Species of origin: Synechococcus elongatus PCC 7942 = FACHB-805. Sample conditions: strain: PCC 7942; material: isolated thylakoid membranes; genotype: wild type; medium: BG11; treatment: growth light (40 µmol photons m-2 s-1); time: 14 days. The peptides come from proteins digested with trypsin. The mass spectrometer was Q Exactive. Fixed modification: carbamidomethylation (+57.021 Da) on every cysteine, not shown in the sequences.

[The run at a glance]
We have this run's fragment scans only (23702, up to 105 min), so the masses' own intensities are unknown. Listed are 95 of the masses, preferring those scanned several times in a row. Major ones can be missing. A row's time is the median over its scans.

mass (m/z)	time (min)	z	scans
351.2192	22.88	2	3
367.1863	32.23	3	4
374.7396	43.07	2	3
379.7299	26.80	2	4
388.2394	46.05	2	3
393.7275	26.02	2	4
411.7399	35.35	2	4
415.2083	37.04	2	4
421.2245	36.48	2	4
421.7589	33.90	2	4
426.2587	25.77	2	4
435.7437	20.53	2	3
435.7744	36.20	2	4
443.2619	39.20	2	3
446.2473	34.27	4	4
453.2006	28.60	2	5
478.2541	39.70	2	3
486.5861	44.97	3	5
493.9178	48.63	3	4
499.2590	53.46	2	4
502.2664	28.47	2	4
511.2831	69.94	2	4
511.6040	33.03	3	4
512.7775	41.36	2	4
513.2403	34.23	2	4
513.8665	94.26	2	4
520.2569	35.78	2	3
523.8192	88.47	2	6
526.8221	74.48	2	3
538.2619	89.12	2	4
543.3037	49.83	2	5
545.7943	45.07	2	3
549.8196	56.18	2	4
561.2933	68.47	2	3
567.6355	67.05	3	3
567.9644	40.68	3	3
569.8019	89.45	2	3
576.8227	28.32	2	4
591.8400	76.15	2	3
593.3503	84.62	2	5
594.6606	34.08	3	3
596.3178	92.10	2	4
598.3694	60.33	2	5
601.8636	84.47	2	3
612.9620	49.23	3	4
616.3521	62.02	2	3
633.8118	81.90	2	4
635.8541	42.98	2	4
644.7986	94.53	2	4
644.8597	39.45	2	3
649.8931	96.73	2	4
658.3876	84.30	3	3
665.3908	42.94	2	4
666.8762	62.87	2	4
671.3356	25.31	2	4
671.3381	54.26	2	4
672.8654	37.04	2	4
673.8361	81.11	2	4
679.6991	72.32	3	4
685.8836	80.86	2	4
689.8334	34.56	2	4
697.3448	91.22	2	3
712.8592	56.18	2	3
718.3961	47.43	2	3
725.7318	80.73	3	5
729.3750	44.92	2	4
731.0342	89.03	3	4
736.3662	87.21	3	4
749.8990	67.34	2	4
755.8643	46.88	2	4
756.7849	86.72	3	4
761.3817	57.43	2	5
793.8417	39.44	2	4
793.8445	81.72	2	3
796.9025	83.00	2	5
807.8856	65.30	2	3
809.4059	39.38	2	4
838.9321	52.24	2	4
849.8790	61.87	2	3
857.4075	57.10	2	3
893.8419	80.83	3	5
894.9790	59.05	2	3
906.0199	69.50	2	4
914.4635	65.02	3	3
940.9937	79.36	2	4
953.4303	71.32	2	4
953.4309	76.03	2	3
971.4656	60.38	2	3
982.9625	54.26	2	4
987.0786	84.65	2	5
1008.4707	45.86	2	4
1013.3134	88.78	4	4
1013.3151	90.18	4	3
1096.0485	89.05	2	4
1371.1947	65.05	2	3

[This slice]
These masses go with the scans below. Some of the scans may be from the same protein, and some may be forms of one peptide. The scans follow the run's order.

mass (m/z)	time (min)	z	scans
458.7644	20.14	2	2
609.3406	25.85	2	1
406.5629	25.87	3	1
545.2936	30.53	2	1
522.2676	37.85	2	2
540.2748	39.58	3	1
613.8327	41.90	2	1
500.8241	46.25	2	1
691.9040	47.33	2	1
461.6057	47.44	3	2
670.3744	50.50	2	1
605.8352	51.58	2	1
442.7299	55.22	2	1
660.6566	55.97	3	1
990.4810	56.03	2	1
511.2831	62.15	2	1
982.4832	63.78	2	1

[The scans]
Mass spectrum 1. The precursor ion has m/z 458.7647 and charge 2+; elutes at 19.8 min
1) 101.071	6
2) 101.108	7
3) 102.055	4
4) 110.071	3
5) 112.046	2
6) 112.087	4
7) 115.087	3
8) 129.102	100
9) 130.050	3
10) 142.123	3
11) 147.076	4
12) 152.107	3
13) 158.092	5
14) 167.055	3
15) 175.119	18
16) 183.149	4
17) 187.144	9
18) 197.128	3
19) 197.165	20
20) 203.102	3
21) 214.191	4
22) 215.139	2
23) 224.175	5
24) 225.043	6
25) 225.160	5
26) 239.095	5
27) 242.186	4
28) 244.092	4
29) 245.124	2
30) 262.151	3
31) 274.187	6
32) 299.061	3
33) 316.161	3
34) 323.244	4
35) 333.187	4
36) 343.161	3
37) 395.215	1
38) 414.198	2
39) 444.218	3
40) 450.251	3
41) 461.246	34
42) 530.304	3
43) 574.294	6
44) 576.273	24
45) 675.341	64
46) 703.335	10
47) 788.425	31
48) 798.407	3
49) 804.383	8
Rank 1: KIVDQASR (confidence 0.99)
From: Allophycocyanin alpha-B chain (syc1273_d, P11390)
Peak assignments:
101.071 → immonium Q
101.108 → a1
112.087 → immonium R-NH3
158.092 → y1-NH3
175.119 → y1
214.191 → a2
224.175 → b2-H2O
225.160 → b2-NH3
242.186 → b2
244.092 → int(DQ)
245.124 → y2-NH3
262.151 → y2
316.161 → y3-NH3
323.244 → b3-H2O
333.187 → y3
343.161 → int(VDQ)
414.198 → int(VDQA)
444.218 → y4-NH3
450.251 → precursor-NH3(2+)
461.246 → y4
576.273 → y5
675.341 → y6
788.425 → y7

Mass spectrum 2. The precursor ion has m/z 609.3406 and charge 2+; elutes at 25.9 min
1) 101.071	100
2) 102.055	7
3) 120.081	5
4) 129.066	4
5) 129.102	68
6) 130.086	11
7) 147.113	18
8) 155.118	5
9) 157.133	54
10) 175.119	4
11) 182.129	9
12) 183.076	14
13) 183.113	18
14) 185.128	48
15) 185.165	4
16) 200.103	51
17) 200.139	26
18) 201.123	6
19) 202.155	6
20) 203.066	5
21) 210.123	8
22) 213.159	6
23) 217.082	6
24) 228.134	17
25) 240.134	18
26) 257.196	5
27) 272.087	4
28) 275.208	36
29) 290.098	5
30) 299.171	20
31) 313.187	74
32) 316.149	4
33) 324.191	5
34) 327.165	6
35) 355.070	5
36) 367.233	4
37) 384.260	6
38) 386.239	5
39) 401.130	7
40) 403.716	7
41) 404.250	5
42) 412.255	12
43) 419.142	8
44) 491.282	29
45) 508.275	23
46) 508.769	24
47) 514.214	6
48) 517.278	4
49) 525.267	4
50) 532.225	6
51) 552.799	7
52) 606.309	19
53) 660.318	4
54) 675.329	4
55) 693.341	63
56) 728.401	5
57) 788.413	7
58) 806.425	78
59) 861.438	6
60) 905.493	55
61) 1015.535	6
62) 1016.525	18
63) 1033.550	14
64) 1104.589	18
Rank 1: IAQVLSDSEKK (confidence 0.99)
From: Allophycocyanin alpha-B chain (syc1273_d, P11390)
Peak assignments:
101.071 → immonium Q
102.055 → immonium E
129.102 → y1-H2O
130.086 → y1-NH3
147.113 → y1
157.133 → a2
183.113 → int(LS-H2O)
185.128 → b2
185.165 → int(VL-CO)
200.103 → int(AQ)
200.139 → int(QV-CO)
201.123 → int(LS)
203.066 → int(SD)
213.159 → int(VL)
217.082 → int(SE)
228.134 → int(QV)
257.196 → y2-H2O
272.087 → int(SDS-H2O)
275.208 → y2
290.098 → int(SDS)
299.171 → int(AQV)
313.187 → b3
316.149 → int(LSD)
384.260 → a4
386.239 → y3-H2O
403.716 → y7(2+)
404.250 → y3
412.255 → b4
419.142 → int(SDSE)
491.282 → y4
508.275 → y9-H2O(2+)
508.769 → y9-NH3(2+)
517.278 → y9(2+)
552.799 → y10(2+)
606.309 → y5
675.329 → y6-H2O
693.341 → y6
788.413 → y7-H2O
806.425 → y7
905.493 → y8
1015.535 → y9-H2O
1016.525 → y9-NH3
1033.550 → y9
1104.589 → y10

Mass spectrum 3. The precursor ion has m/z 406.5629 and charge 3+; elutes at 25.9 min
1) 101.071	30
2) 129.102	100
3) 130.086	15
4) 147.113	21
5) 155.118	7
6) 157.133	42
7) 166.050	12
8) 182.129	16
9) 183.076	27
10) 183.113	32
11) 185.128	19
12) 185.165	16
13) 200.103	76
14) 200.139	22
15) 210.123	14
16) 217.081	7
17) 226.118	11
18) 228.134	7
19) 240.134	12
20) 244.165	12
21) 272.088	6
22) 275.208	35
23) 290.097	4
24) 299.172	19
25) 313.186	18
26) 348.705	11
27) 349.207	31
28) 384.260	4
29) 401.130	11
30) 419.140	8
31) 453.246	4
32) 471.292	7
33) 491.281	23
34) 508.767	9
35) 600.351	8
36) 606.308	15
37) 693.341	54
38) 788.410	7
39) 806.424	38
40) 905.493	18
The same neutral mass as scan 2, at another charge and at about the same time. Shared peaks include that scan's b3, y1, y2, y4, y5, y6, y7 and y8.
Rank 1: IAQVLSDSEKK (confidence 0.99)
From: Allophycocyanin alpha-B chain (syc1273_d, P11390)
Peak assignments:
101.071 → immonium Q
129.102 → y1-H2O
130.086 → y1-NH3
147.113 → y1
157.133 → a2
185.128 → b2
272.088 → int(SDS-H2O)
275.208 → y2
290.097 → int(SDS)
299.172 → int(AQV)
313.186 → b3
419.140 → int(SDSE)
453.246 → y8(2+)
491.281 → y4
508.767 → y9-NH3(2+)
606.308 → y5
693.341 → y6
788.410 → y7-H2O
806.424 → y7
905.493 → y8

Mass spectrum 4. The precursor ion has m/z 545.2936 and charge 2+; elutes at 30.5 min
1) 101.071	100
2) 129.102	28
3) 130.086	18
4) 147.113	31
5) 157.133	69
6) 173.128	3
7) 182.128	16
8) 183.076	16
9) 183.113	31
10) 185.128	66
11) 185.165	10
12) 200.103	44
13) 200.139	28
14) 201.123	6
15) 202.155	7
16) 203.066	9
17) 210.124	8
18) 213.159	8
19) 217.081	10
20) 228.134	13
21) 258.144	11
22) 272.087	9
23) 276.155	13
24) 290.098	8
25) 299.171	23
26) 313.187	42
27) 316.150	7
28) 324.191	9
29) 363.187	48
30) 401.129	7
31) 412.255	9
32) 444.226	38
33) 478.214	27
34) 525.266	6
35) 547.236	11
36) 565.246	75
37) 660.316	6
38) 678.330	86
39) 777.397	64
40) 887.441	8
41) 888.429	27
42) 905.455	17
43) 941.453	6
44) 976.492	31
Relative to scan 2, the neutral mass is about 128.09 Da lighter. The peaks in common include that scan's b2, b3, b4 and y1. Moved by the same mass: scan 2's y3 to 276.155 (y2 here), y4 to 363.187 (y3 here), y5 to 478.214 (y4 here), y6 to 565.246 (y5 here), y7 to 678.330 (y6 here).
Rank 1: IAQVLSDSEK (confidence 0.99)
From: Allophycocyanin alpha-B chain (syc1273_d, P11390)
Peak assignments:
101.071 → immonium Q
129.102 → y1-H2O
130.086 → y1-NH3
147.113 → y1
157.133 → a2
173.128 → int(LS-CO)
183.113 → int(LS-H2O)
185.128 → b2
185.165 → int(VL-CO)
200.103 → int(AQ)
200.139 → int(QV-CO)
201.123 → int(LS)
203.066 → int(SD)
213.159 → int(VL)
217.081 → int(SE)
228.134 → int(QV)
258.144 → y2-H2O
272.087 → int(SDS-H2O)
276.155 → y2
290.098 → int(SDS)
299.171 → int(AQV)
313.187 → b3
316.150 → int(LSD)
363.187 → y3
412.255 → b4
444.226 → y8-H2O(2+)
478.214 → y4
547.236 → y5-H2O
565.246 → y5
660.316 → y6-H2O
678.330 → y6
777.397 → y7
887.441 → y8-H2O
888.429 → y8-NH3
905.455 → y8
976.492 → y9

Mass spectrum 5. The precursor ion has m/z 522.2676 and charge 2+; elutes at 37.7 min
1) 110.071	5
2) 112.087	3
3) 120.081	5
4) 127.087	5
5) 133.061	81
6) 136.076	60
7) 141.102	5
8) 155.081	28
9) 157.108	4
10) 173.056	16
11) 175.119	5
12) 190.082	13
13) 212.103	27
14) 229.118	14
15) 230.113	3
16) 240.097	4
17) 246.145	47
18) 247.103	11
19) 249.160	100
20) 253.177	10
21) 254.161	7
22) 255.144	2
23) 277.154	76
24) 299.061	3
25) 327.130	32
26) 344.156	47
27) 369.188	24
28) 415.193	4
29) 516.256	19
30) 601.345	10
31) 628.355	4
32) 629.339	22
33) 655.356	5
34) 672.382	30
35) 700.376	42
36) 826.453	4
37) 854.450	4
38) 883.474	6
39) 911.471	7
Rank 1: RPDFIAPGGN (confidence 0.99)
From: Allophycocyanin alpha-B chain (syc1273_d, P11390)
Peak assignments:
112.087 → immonium R-NH3
120.081 → immonium F
127.087 → int(PG-CO)
133.061 → y1
155.081 → int(PG)
173.056 → y2-NH3
190.082 → y2
212.103 → int(PGG)
247.103 → y3
254.161 → b2
327.130 → y4-NH3
344.156 → y4
369.188 → b3
415.193 → y5
516.256 → b4
601.345 → a5
629.339 → b5
672.382 → a6
700.376 → b6
826.453 → a8
854.450 → b8
883.474 → a9
911.471 → b9

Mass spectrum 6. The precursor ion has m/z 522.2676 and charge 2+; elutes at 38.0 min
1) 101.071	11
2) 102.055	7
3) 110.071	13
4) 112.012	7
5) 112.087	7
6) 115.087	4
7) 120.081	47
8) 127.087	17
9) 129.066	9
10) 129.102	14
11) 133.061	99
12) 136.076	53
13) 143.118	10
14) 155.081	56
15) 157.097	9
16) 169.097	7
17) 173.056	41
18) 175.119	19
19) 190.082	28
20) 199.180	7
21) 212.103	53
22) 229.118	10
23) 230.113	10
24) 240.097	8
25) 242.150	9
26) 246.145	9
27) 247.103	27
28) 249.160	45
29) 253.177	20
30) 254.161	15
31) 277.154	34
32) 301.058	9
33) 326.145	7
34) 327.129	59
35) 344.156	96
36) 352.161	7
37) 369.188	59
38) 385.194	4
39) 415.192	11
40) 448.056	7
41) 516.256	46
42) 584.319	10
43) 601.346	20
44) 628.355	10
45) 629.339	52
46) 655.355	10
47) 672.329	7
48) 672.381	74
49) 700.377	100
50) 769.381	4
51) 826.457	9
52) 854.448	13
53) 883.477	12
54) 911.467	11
The same precursor as scan 5 and at about the same time. The peaks in common include that scan's b6, b8, b9, y1, y2, y3, y4 and y5.
Rank 1: RPDFIAPGGN (confidence 0.99)
From: Allophycocyanin alpha-B chain (syc1273_d, P11390)
Peak assignments:
112.087 → immonium R-NH3
120.081 → immonium F
127.087 → int(PG-CO)
133.061 → y1
155.081 → int(PG)
169.097 → int(AP)
173.056 → y2-NH3
190.082 → y2
212.103 → int(PGG)
247.103 → y3
254.161 → b2
326.145 → y4-H2O
327.129 → y4-NH3
344.156 → y4
352.161 → b3-NH3
369.188 → b3
415.192 → y5
516.256 → b4
601.346 → a5
629.339 → b5
672.381 → a6
700.377 → b6
826.457 → a8
854.448 → b8
883.477 → a9
911.467 → b9

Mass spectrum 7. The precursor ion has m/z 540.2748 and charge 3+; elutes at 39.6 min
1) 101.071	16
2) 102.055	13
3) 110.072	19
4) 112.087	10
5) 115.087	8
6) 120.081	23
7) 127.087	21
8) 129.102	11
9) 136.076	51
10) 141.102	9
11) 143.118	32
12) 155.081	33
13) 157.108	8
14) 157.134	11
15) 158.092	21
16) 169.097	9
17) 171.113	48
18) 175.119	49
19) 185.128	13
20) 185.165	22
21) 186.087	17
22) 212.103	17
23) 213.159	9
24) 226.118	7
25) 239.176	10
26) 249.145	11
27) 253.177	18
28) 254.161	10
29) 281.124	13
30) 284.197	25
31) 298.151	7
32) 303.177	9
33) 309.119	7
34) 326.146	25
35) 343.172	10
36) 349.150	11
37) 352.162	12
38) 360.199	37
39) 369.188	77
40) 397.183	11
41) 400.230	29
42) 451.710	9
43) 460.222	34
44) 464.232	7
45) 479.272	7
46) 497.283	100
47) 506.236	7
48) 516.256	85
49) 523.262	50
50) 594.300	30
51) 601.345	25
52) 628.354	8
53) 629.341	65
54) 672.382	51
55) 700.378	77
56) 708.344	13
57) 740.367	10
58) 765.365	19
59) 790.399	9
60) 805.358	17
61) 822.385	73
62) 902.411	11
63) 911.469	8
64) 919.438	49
Relative to scan 5, the neutral mass is about 575.28 Da heavier. Recurring here: scan 5's b2, b3, b4, b5, b6 and b9. Shifted by that mass: that scan's y1 to 708.344 (y6 here), y2 to 765.365 (y7 here), y3 to 822.385 (y8 here), y4 to 919.438 (y9 here).
Rank 1: RPDFIAPGGNAYGQR (confidence 0.99)
From: Allophycocyanin alpha-B chain (syc1273_d, P11390)
Peak assignments:
101.071 → immonium Q
112.087 → immonium R-NH3
120.081 → immonium F
127.087 → int(PG-CO)
136.076 → immonium Y
141.102 → int(AP-CO)
155.081 → int(PG)
157.108 → y1-H2O
157.134 → int(IA-CO)
158.092 → y1-NH3
169.097 → int(AP)
175.119 → y1
185.128 → int(IA)
186.087 → int(NA)
212.103 → int(PGG)
226.118 → int(APG)
254.161 → b2
303.177 → y2
326.146 → int(PGGN)
343.172 → y3-NH3
349.150 → int(NAY)
352.162 → b3-NH3
360.199 → y3
369.188 → b3
397.183 → int(PGGNA)
451.710 → y9-NH3(2+)
460.222 → y9(2+)
506.236 → y4-NH3
516.256 → b4
523.262 → y4
594.300 → y5
601.345 → a5
629.341 → b5
672.382 → a6
700.378 → b6
708.344 → y6
765.365 → y7
805.358 → y8-NH3
822.385 → y8
902.411 → y9-NH3
911.469 → b9
919.438 → y9
Further peaks fit a co-eluting peptide: VALVYGQM[+15.9949]NEPPGAR, 3+, precursor 539.94. Ions: b2 171.113, b3 284.197, y4 400.230, y5 497.283, y7 740.367

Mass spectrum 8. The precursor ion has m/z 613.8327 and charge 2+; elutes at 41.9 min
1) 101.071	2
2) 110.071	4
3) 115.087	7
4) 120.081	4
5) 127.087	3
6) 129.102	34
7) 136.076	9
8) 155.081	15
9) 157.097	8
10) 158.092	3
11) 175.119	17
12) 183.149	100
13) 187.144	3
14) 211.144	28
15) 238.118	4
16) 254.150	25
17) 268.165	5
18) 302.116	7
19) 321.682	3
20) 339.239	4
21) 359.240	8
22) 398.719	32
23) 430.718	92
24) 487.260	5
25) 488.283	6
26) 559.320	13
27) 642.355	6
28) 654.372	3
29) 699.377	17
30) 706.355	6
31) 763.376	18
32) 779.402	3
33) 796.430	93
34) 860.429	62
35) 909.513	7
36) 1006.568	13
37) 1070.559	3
Rank 1: GVPLPGM[+15.9949]AEAIR (confidence 0.99)
From: Allophycocyanin alpha-B chain (syc1273_d, P11390)
Peak assignments:
127.087 → int(PG-CO)
129.102 → a2
155.081 → int(PG)
157.097 → b2
158.092 → y1-NH3
175.119 → y1
183.149 → int(PL-CO)
211.144 → int(PL)
254.150 → b3
268.165 → int(LPG)
302.116 → int(PGM[+15.9949])
359.240 → y3
398.719 → y8-CH4SO(2+)
430.718 → y8(2+)
487.260 → y9(2+)
488.283 → y4
559.320 → y5
642.355 → y6-CH4SO
699.377 → y7-CH4SO
706.355 → y6
763.376 → y7
796.430 → y8-CH4SO
860.429 → y8
909.513 → y9-CH4SO
1006.568 → y10-CH4SO
1070.559 → y10

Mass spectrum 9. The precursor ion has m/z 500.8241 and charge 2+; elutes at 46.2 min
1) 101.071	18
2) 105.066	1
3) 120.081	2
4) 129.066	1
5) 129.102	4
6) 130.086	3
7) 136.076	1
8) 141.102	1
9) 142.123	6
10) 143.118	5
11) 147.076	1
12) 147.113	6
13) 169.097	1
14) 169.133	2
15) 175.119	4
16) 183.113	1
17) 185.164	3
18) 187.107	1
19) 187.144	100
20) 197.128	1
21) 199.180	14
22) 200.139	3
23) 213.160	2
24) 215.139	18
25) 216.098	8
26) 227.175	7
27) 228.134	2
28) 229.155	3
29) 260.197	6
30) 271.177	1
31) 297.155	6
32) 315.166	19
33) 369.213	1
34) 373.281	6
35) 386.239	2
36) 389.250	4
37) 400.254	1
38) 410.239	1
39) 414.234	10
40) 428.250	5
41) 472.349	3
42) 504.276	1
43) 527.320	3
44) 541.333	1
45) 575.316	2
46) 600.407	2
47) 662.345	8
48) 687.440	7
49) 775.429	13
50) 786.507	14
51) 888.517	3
Rank 1: TIVSQVILK (confidence 0.99)
From: Allophycocyanin alpha-B chain (syc1273_d, P11390)
Peak assignments:
101.071 → immonium Q
129.102 → y1-H2O
130.086 → y1-NH3
147.113 → y1
169.097 → int(VS-H2O)
185.164 → int(IV-CO)
187.107 → int(VS)
187.144 → a2
197.128 → b2-H2O
199.180 → int(IL-CO)
200.139 → int(QV-CO)
213.160 → int(IV)
215.139 → b2
216.098 → int(SQ)
227.175 → int(IL)
228.134 → int(QV)
260.197 → y2
297.155 → int(VSQ-H2O)
315.166 → int(VSQ)
373.281 → y3
414.234 → int(VSQV)
428.250 → int(IVSQ)
472.349 → y4
600.407 → y5
687.440 → y6
786.507 → y7

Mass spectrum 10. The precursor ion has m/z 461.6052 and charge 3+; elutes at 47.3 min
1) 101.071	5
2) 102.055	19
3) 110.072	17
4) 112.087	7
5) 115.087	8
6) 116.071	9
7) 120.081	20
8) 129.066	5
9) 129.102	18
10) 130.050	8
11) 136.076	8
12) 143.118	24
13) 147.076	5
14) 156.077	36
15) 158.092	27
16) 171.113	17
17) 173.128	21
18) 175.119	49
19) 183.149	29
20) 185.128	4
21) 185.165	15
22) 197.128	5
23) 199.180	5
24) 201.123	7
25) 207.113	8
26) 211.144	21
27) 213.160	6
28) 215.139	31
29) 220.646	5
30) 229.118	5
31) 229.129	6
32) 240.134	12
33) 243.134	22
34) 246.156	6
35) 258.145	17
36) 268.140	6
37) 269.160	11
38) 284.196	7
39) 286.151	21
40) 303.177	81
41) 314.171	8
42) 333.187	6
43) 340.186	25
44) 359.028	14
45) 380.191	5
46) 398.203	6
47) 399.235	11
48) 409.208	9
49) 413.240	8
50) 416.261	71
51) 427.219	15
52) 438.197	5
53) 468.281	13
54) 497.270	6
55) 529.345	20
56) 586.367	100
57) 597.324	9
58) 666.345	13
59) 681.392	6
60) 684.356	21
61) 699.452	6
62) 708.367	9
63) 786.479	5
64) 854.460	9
Rank 1: KEPIESIGLLGAR (confidence 0.99)
From: Allophycocyanin alpha-B chain (syc1273_d, P11390)
Peak assignments:
101.071 → int(GA-CO)
102.055 → immonium E
112.087 → immonium R-NH3
129.066 → int(GA)
143.118 → int(IG-CO)
158.092 → y1-NH3
171.113 → int(IG)
173.128 → int(SI-CO)
175.119 → y1
183.149 → int(PI-CO)
201.123 → int(SI)
211.144 → int(PI)
215.139 → int(IE-CO)
229.129 → y2-NH3
240.134 → b2-H2O
243.134 → int(IE)
246.156 → y2
258.145 → b2
284.196 → int(IGL)
286.151 → y3-NH3
303.177 → y3
340.186 → int(EPI)
399.235 → y4-NH3
416.261 → y4
427.219 → int(PIES)
468.281 → b4
529.345 → y5
586.367 → y6
597.324 → b5
666.345 → b6-H2O
684.356 → b6
699.452 → y7
786.479 → y8
854.460 → b8

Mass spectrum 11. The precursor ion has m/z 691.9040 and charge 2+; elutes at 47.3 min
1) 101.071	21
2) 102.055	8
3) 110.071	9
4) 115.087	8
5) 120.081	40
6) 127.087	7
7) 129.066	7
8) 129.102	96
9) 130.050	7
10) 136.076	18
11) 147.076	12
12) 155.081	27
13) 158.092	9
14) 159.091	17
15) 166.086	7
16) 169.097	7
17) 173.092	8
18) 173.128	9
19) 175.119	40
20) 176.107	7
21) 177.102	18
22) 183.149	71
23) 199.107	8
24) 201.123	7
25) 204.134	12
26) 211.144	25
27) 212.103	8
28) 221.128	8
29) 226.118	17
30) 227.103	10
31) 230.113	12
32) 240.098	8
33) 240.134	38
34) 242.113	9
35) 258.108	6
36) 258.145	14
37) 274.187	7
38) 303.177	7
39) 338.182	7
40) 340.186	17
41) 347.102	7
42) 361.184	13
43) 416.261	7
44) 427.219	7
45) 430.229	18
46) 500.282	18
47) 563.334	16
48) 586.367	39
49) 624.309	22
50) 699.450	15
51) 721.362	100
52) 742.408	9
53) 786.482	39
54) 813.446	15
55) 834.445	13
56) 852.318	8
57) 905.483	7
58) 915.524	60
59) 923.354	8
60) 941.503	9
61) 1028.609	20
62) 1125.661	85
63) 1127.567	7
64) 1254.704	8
The same neutral mass as scan 10, at another charge and at about the same time. Recurring here: scan 10's b2, y1, y3, y4, y6, y7 and y8.
Rank 1: KEPIESIGLLGAR (confidence 0.99)
From: Allophycocyanin alpha-B chain (syc1273_d, P11390)
Peak assignments:
102.055 → immonium E
158.092 → y1-NH3
175.119 → y1
240.134 → b2-H2O
258.145 → b2
303.177 → y3
340.186 → int(EPI)
416.261 → y4
427.219 → int(PIES)
563.334 → y11(2+)
586.367 → y6
699.450 → y7
786.482 → y8
915.524 → y9
1028.609 → y10
1125.661 → y11
1254.704 → y12

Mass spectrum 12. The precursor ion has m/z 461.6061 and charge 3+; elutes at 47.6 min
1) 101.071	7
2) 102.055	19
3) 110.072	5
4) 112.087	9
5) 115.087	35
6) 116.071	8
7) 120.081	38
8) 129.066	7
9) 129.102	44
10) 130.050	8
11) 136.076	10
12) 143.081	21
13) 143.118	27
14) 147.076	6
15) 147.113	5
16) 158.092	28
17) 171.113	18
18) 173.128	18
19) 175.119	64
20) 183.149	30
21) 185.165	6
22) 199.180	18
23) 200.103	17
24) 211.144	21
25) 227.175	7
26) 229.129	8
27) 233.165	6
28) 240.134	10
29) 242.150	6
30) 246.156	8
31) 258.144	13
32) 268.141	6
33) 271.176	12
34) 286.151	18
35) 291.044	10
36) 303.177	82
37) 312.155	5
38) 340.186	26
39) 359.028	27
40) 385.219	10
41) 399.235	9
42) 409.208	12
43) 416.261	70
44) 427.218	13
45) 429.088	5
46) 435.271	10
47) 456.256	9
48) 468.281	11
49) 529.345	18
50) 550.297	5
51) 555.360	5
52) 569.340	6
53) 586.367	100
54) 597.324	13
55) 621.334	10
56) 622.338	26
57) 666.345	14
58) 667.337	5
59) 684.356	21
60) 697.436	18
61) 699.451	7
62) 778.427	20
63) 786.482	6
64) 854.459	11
The same precursor as scan 10 and at about the same time. The peaks in common include that scan's y1, y2, y3, y4, y5, y6, y7 and y8.
Rank 1: KEPIESIGLLGAR (confidence 0.99)
From: Allophycocyanin alpha-B chain (syc1273_d, P11390)
Peak assignments:
101.071 → int(GA-CO)
102.055 → immonium E
112.087 → immonium R-NH3
129.066 → int(GA)
143.118 → int(IG-CO)
158.092 → y1-NH3
171.113 → int(IG)
175.119 → y1
183.149 → int(PI-CO)
199.180 → int(LL-CO)
211.144 → int(PI)
227.175 → int(LL)
229.129 → y2-NH3
240.134 → b2-H2O
242.150 → int(LGA)
246.156 → y2
258.144 → b2
286.151 → y3-NH3
303.177 → y3
340.186 → int(EPI)
399.235 → y4-NH3
416.261 → y4
427.218 → int(PIES)
468.281 → b4
529.345 → y5
586.367 → y6
597.324 → b5
666.345 → b6-H2O
684.356 → b6
699.451 → y7
786.482 → y8
854.459 → b8

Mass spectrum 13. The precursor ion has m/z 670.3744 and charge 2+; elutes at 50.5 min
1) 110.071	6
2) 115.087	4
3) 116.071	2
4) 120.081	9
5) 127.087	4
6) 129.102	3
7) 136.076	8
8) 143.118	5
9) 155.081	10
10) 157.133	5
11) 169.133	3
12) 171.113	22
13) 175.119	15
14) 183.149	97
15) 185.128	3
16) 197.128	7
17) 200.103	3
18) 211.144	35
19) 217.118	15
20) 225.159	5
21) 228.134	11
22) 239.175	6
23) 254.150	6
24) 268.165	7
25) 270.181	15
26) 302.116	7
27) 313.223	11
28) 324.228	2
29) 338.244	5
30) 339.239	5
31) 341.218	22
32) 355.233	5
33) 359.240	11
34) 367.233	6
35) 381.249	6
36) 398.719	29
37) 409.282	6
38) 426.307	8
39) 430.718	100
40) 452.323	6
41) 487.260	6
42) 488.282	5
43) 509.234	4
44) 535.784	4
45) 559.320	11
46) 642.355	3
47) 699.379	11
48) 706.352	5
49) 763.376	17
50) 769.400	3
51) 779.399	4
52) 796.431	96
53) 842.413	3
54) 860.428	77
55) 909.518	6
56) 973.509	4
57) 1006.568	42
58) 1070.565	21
Compared with scan 8, this peptide measures about 113.08 Da heavier. Recurring here: scan 8's y4, y5, y6, y7, y8, y8(2+), y9(2+) and y10. Shifted by that mass: scan 8's b2 to 270.181 (b3 here), b3 to 367.233 (b4 here).
Rank 1: LGVPLPGM[+15.9949]AEAIR (confidence 0.99)
From: Allophycocyanin alpha-B chain (syc1273_d, P11390)
Peak assignments:
143.118 → a2
171.113 → b2
175.119 → y1
254.150 → int(GVP)
268.165 → int(LPG)
270.181 → b3
302.116 → int(PGM[+15.9949])
339.239 → a4
359.240 → y3
367.233 → b4
398.719 → y8-CH4SO(2+)
430.718 → y8(2+)
487.260 → y9(2+)
488.282 → y4
535.784 → y10(2+)
559.320 → y5
642.355 → y6-CH4SO
699.379 → y7-CH4SO
706.352 → y6
763.376 → y7
796.431 → y8-CH4SO
842.413 → y8-H2O
860.428 → y8
909.518 → y9-CH4SO
973.509 → y9
1006.568 → y10-CH4SO
1070.565 → y10

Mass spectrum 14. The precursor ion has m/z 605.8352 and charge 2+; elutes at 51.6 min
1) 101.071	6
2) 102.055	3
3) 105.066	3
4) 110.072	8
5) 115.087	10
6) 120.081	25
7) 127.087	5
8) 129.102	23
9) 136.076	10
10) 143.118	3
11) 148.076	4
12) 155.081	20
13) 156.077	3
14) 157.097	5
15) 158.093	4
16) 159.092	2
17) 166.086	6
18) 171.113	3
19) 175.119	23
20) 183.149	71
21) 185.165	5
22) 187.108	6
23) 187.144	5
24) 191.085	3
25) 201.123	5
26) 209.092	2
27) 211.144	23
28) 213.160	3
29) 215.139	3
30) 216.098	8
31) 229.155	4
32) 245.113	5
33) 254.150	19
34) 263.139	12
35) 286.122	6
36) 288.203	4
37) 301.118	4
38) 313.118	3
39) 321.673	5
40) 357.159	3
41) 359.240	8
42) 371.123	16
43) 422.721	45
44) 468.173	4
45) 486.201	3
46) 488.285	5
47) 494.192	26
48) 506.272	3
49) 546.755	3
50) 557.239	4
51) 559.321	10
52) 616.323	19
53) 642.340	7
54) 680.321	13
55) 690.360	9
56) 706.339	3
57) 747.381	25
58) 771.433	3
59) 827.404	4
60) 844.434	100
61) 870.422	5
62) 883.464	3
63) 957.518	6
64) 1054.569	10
Against scan 8, the neutral mass is about 16.00 Da lighter. Shared peaks include scan 8's b2, b3, y1, y3, y4 and y5. Shifted by that mass, divided by the ion's charge: scan 8's y6 to 690.360, y7 to 747.381, y8 to 844.434, y8(2+) to 422.721, y10 to 1054.569.
Rank 1: GVPLPGMAEAIR (confidence 0.99)
From: Allophycocyanin alpha-B chain (syc1273_d, P11390)
Peak assignments:
102.055 → immonium E
127.087 → int(PG-CO)
129.102 → a2
155.081 → int(PG)
157.097 → b2
158.093 → y1-NH3
175.119 → y1
183.149 → int(PL-CO)
211.144 → int(PL)
254.150 → b3
286.122 → int(PGM)
288.203 → y2
357.159 → int(PGMA)
359.240 → y3
422.721 → y8(2+)
486.201 → int(PGMAE)
488.285 → y4
557.239 → int(PGMAEA)
559.321 → y5
690.360 → y6
747.381 → y7
827.404 → y8-NH3
844.434 → y8
957.518 → y9
1054.569 → y10

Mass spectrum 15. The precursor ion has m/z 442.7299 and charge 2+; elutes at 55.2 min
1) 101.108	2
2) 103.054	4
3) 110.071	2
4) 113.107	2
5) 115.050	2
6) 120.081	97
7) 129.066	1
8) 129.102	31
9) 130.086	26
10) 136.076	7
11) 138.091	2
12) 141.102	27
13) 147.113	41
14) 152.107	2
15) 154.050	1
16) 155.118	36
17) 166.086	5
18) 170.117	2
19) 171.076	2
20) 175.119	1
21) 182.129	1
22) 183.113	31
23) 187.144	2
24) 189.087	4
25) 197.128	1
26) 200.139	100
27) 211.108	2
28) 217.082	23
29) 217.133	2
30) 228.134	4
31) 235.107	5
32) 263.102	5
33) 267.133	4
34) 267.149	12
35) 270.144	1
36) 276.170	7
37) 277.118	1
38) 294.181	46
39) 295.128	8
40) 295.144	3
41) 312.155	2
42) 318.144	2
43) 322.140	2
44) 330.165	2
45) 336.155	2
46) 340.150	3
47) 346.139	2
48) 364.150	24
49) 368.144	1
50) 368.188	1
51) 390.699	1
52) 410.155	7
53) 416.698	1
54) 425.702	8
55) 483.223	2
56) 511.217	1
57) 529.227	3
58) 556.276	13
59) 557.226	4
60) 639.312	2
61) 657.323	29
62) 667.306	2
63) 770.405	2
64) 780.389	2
Rank 1: NITDFFK (confidence 0.98)
From: Allophycocyanin alpha-B chain (syc1273_d, P11390)
Peak assignments:
101.108 → immonium K
120.081 → immonium F
129.102 → y1-H2O
130.086 → y1-NH3
147.113 → y1
189.087 → int(TD-CO)
200.139 → a2
211.108 → b2-NH3
217.082 → int(TD)
228.134 → b2
235.107 → int(DF-CO)
263.102 → int(DF)
267.149 → int(FF-CO)
276.170 → y2-H2O
294.181 → y2
295.144 → int(FF)
312.155 → b3-NH3
330.165 → int(ITD)
346.139 → int(TDF-H2O)
364.150 → int(TDF)
511.217 → int(TDFF)
556.276 → y4
639.312 → y5-H2O
657.323 → y5
770.405 → y6

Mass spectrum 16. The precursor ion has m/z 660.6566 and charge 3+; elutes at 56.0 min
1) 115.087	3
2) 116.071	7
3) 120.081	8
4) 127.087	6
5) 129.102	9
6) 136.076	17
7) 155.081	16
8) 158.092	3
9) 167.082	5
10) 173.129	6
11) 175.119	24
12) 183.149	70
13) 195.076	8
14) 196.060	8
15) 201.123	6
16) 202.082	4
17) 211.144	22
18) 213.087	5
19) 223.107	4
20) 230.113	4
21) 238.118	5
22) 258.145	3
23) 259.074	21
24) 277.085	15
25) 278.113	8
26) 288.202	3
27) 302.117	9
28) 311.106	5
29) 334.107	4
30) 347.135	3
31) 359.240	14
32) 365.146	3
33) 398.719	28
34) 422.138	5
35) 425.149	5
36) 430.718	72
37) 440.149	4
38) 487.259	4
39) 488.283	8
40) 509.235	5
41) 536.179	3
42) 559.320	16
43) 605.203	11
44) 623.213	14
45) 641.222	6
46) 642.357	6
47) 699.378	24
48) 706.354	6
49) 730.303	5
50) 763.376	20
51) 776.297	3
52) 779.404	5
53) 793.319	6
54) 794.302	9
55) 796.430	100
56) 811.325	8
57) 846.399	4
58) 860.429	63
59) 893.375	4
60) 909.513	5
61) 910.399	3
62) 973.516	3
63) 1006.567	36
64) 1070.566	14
Against scan 13, this peptide measures about 640.21 Da heavier. Recurring here: that scan's y5, y6, y7, y8, y8(2+), y9, y9(2+) and y10. Shifted by that mass: that scan's b2 to 811.325 (b7 here), b3 to 910.399 (b8 here).
Rank 1: EM[+15.9949]YNSLGVPLPGM[+15.9949]AEAIR (confidence 0.99)
From: Allophycocyanin alpha-B chain (syc1273_d, P11390)
Peak assignments:
127.087 → int(PG-CO)
136.076 → immonium Y
155.081 → int(PG)
158.092 → y1-NH3
173.129 → int(SL-CO)
175.119 → y1
183.149 → int(PL-CO)
201.123 → int(SL)
202.082 → int(NS)
211.144 → int(PL)
213.087 → b2-CH4SO
258.145 → int(SLG)
259.074 → b2-H2O
277.085 → b2
278.113 → int(YN)
288.202 → y2
302.117 → int(PGM[+15.9949])
311.106 → int(M[+15.9949]Y)
347.135 → int(YNS-H2O)
359.240 → y3
365.146 → int(YNS)
398.719 → y8-CH4SO(2+)
422.138 → b3-H2O
425.149 → int(M[+15.9949]YN)
430.718 → y8(2+)
440.149 → b3
487.259 → y9(2+)
488.283 → y4
536.179 → b4-H2O
559.320 → y5
623.213 → b5-H2O
641.222 → b5
642.357 → y6-CH4SO
699.378 → y7-CH4SO
706.354 → y6
763.376 → y7
793.319 → b7-H2O
794.302 → b7-NH3
796.430 → y8-CH4SO
811.325 → b7
846.399 → b8-CH4SO
860.429 → y8
893.375 → b8-NH3
909.513 → y9-CH4SO
910.399 → b8
973.516 → y9
1006.567 → y10-CH4SO
1070.566 → y10

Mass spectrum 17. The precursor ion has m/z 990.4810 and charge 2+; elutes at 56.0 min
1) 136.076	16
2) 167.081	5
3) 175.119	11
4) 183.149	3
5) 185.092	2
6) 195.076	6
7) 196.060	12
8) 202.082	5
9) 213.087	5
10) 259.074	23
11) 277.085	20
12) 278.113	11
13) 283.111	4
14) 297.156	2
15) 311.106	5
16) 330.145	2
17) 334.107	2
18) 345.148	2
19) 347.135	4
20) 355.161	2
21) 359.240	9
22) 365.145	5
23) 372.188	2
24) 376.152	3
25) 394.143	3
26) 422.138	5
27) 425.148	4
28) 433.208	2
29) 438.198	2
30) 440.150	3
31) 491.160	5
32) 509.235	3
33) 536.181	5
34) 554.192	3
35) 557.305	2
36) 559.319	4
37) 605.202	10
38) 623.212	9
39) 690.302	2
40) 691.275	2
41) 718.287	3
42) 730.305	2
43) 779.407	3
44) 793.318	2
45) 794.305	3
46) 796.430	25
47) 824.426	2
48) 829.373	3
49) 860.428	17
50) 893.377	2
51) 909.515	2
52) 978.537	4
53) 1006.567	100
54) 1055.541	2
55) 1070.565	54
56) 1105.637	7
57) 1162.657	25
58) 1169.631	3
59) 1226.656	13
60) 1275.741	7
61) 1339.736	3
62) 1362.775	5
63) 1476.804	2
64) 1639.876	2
The same neutral mass as scan 16, in a different charge state and at about the same time. The peaks in common include scan 16's b2, b3, y1, y3, y5, y8 and y10.
Rank 1: EM[+15.9949]YNSLGVPLPGM[+15.9949]AEAIR (confidence 0.98)
From: Allophycocyanin alpha-B chain (syc1273_d, P11390)
Peak assignments:
136.076 → immonium Y
175.119 → y1
213.087 → b2-CH4SO
259.074 → b2-H2O
277.085 → b2
347.135 → int(YNS-H2O)
359.240 → y3
365.145 → int(YNS)
372.188 → int(NSLG)
376.152 → b3-CH4SO
422.138 → b3-H2O
425.148 → int(M[+15.9949]YN)
440.150 → b3
536.181 → b4-H2O
554.192 → b4
559.319 → y5
623.212 → b5-H2O
793.318 → b7-H2O
794.305 → b7-NH3
796.430 → y8-CH4SO
860.428 → y8
893.377 → b8-NH3
909.515 → y9-CH4SO
1006.567 → y10-CH4SO
1070.565 → y10
1105.637 → y11-CH4SO
1162.657 → y12-CH4SO
1169.631 → y11
1226.656 → y12
1275.741 → y13-CH4SO
1339.736 → y13
1362.775 → y14-CH4SO
1639.876 → y16-CH4SO

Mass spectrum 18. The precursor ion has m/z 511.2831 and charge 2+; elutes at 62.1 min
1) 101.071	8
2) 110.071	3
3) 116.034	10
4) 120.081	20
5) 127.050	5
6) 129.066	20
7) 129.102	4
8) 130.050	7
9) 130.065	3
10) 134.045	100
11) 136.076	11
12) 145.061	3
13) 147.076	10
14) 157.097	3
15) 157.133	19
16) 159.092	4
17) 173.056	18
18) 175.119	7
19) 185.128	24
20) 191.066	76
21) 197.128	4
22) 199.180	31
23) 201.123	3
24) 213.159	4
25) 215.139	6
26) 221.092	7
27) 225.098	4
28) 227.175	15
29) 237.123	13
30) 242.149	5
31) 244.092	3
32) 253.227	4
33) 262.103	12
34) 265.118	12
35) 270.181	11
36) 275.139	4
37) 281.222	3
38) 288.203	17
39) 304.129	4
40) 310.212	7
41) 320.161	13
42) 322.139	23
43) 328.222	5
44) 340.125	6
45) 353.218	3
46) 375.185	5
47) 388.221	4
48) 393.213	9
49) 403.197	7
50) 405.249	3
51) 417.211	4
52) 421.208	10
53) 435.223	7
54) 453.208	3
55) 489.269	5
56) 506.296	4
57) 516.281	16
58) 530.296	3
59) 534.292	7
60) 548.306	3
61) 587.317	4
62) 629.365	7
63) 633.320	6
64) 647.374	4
Rank 1: LITYGVLAGD (confidence 0.99)
From: Allophycocyanin alpha-B chain (syc1273_d, P11390)
Peak assignments:
101.071 → int(AG-CO)
116.034 → y1-H2O
129.066 → int(AG)
129.102 → int(GV-CO)
134.045 → y1
136.076 → immonium Y
157.097 → int(GV)
157.133 → int(LA-CO)
173.056 → y2-H2O
185.128 → int(LA)
191.066 → y2
197.128 → int(IT-H2O)
199.180 → a2
213.159 → int(VL)
215.139 → int(IT)
221.092 → int(YG)
227.175 → b2
237.123 → int(TY-CO)
242.149 → int(LAG)
244.092 → y3-H2O
262.103 → y3
265.118 → int(TY)
270.181 → int(GVL)
304.129 → int(TYG-H2O)
310.212 → b3-H2O
320.161 → int(YGV)
322.139 → int(TYG)
328.222 → b3
375.185 → y4
421.208 → int(TYGV)
435.223 → int(ITYG)
530.296 → b5-H2O
548.306 → b5
629.365 → b6-H2O
647.374 → b6

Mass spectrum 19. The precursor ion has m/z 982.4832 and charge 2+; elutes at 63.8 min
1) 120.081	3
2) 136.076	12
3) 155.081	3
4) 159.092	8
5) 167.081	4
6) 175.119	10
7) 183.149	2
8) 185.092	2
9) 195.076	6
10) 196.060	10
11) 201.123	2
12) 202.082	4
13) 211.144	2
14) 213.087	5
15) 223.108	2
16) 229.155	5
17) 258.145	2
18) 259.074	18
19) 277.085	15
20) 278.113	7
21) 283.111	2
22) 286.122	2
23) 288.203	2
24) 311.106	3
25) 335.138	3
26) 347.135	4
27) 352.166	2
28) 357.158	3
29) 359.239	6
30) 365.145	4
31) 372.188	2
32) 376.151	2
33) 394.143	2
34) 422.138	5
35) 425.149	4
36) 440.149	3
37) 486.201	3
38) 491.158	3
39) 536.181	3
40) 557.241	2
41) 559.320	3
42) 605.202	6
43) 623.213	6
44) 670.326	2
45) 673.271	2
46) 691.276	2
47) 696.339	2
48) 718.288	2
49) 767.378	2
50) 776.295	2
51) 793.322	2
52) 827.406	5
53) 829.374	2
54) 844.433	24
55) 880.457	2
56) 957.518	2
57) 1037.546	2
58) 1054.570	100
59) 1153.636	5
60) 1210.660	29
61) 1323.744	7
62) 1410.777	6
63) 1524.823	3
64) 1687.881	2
Compared with scan 17, the neutral mass is about 16.00 Da lighter. Shared peaks include that scan's b2, b3, y1, y3 and y5. Shifted by that mass: scan 17's y8 to 844.433, y10 to 1054.570, y11 to 1153.636, y12 to 1210.660, y13 to 1323.744.
Rank 1: EM[+15.9949]YNSLGVPLPGMAEAIR (confidence 0.99)
From: Allophycocyanin alpha-B chain (syc1273_d, P11390)
Peak assignments:
136.076 → immonium Y
155.081 → int(PG)
175.119 → y1
183.149 → int(PL-CO)
201.123 → int(SL)
202.082 → int(NS)
211.144 → int(PL)
213.087 → b2-CH4SO
258.145 → int(SLG)
259.074 → b2-H2O
277.085 → b2
278.113 → int(YN)
283.111 → int(M[+15.9949]Y-CO)
286.122 → int(PGM)
288.203 → y2
311.106 → int(M[+15.9949]Y)
347.135 → int(YNS-H2O)
357.158 → int(PGMA)
359.239 → y3
365.145 → int(YNS)
372.188 → int(NSLG)
376.151 → b3-CH4SO
422.138 → b3-H2O
425.149 → int(M[+15.9949]YN)
440.149 → b3
486.201 → int(PGMAE)
536.181 → b4-H2O
557.241 → int(PGMAEA)
559.320 → y5
623.213 → b5-H2O
793.322 → b7-H2O
827.406 → y8-NH3
844.433 → y8
957.518 → y9
1037.546 → y10-NH3
1054.570 → y10
1153.636 → y11
1210.660 → y12
1323.744 → y13
1410.777 → y14
1524.823 → y15
1687.881 → y16

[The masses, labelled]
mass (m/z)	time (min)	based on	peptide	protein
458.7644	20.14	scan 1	KIVDQASR	syc1273_d
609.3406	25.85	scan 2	IAQVLSDSEKK	syc1273_d
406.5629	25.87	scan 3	IAQVLSDSEKK	syc1273_d
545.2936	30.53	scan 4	IAQVLSDSEK	syc1273_d
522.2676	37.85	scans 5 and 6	RPDFIAPGGN	syc1273_d
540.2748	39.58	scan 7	RPDFIAPGGNAYGQR	syc1273_d
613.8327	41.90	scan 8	GVPLPGM[+15.9949]AEAIR	syc1273_d
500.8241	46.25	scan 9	TIVSQVILK	syc1273_d
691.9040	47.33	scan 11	KEPIESIGLLGAR	syc1273_d
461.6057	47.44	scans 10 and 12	KEPIESIGLLGAR	syc1273_d
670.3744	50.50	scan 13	LGVPLPGM[+15.9949]AEAIR	syc1273_d
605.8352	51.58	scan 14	GVPLPGMAEAIR	syc1273_d
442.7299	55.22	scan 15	NITDFFK	syc1273_d
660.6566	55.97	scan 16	EM[+15.9949]YNSLGVPLPGM[+15.9949]AEAIR	syc1273_d
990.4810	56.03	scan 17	EM[+15.9949]YNSLGVPLPGM[+15.9949]AEAIR	syc1273_d
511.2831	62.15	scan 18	LITYGVLAGD	syc1273_d
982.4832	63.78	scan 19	EM[+15.9949]YNSLGVPLPGMAEAIR	syc1273_d

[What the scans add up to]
- Scans 1, 2, 3, 4, 5, 6, 7, 8, 9, 10, 11, 12, 13, 14, 15, 16, 17, 18 and 19: 12 peptides of Allophycocyanin alpha-B chain (syc1273_d, P11390). These scans cover residues 2-10, 25-31, 39-56, 62-76 and 91-131 of its 163 residues.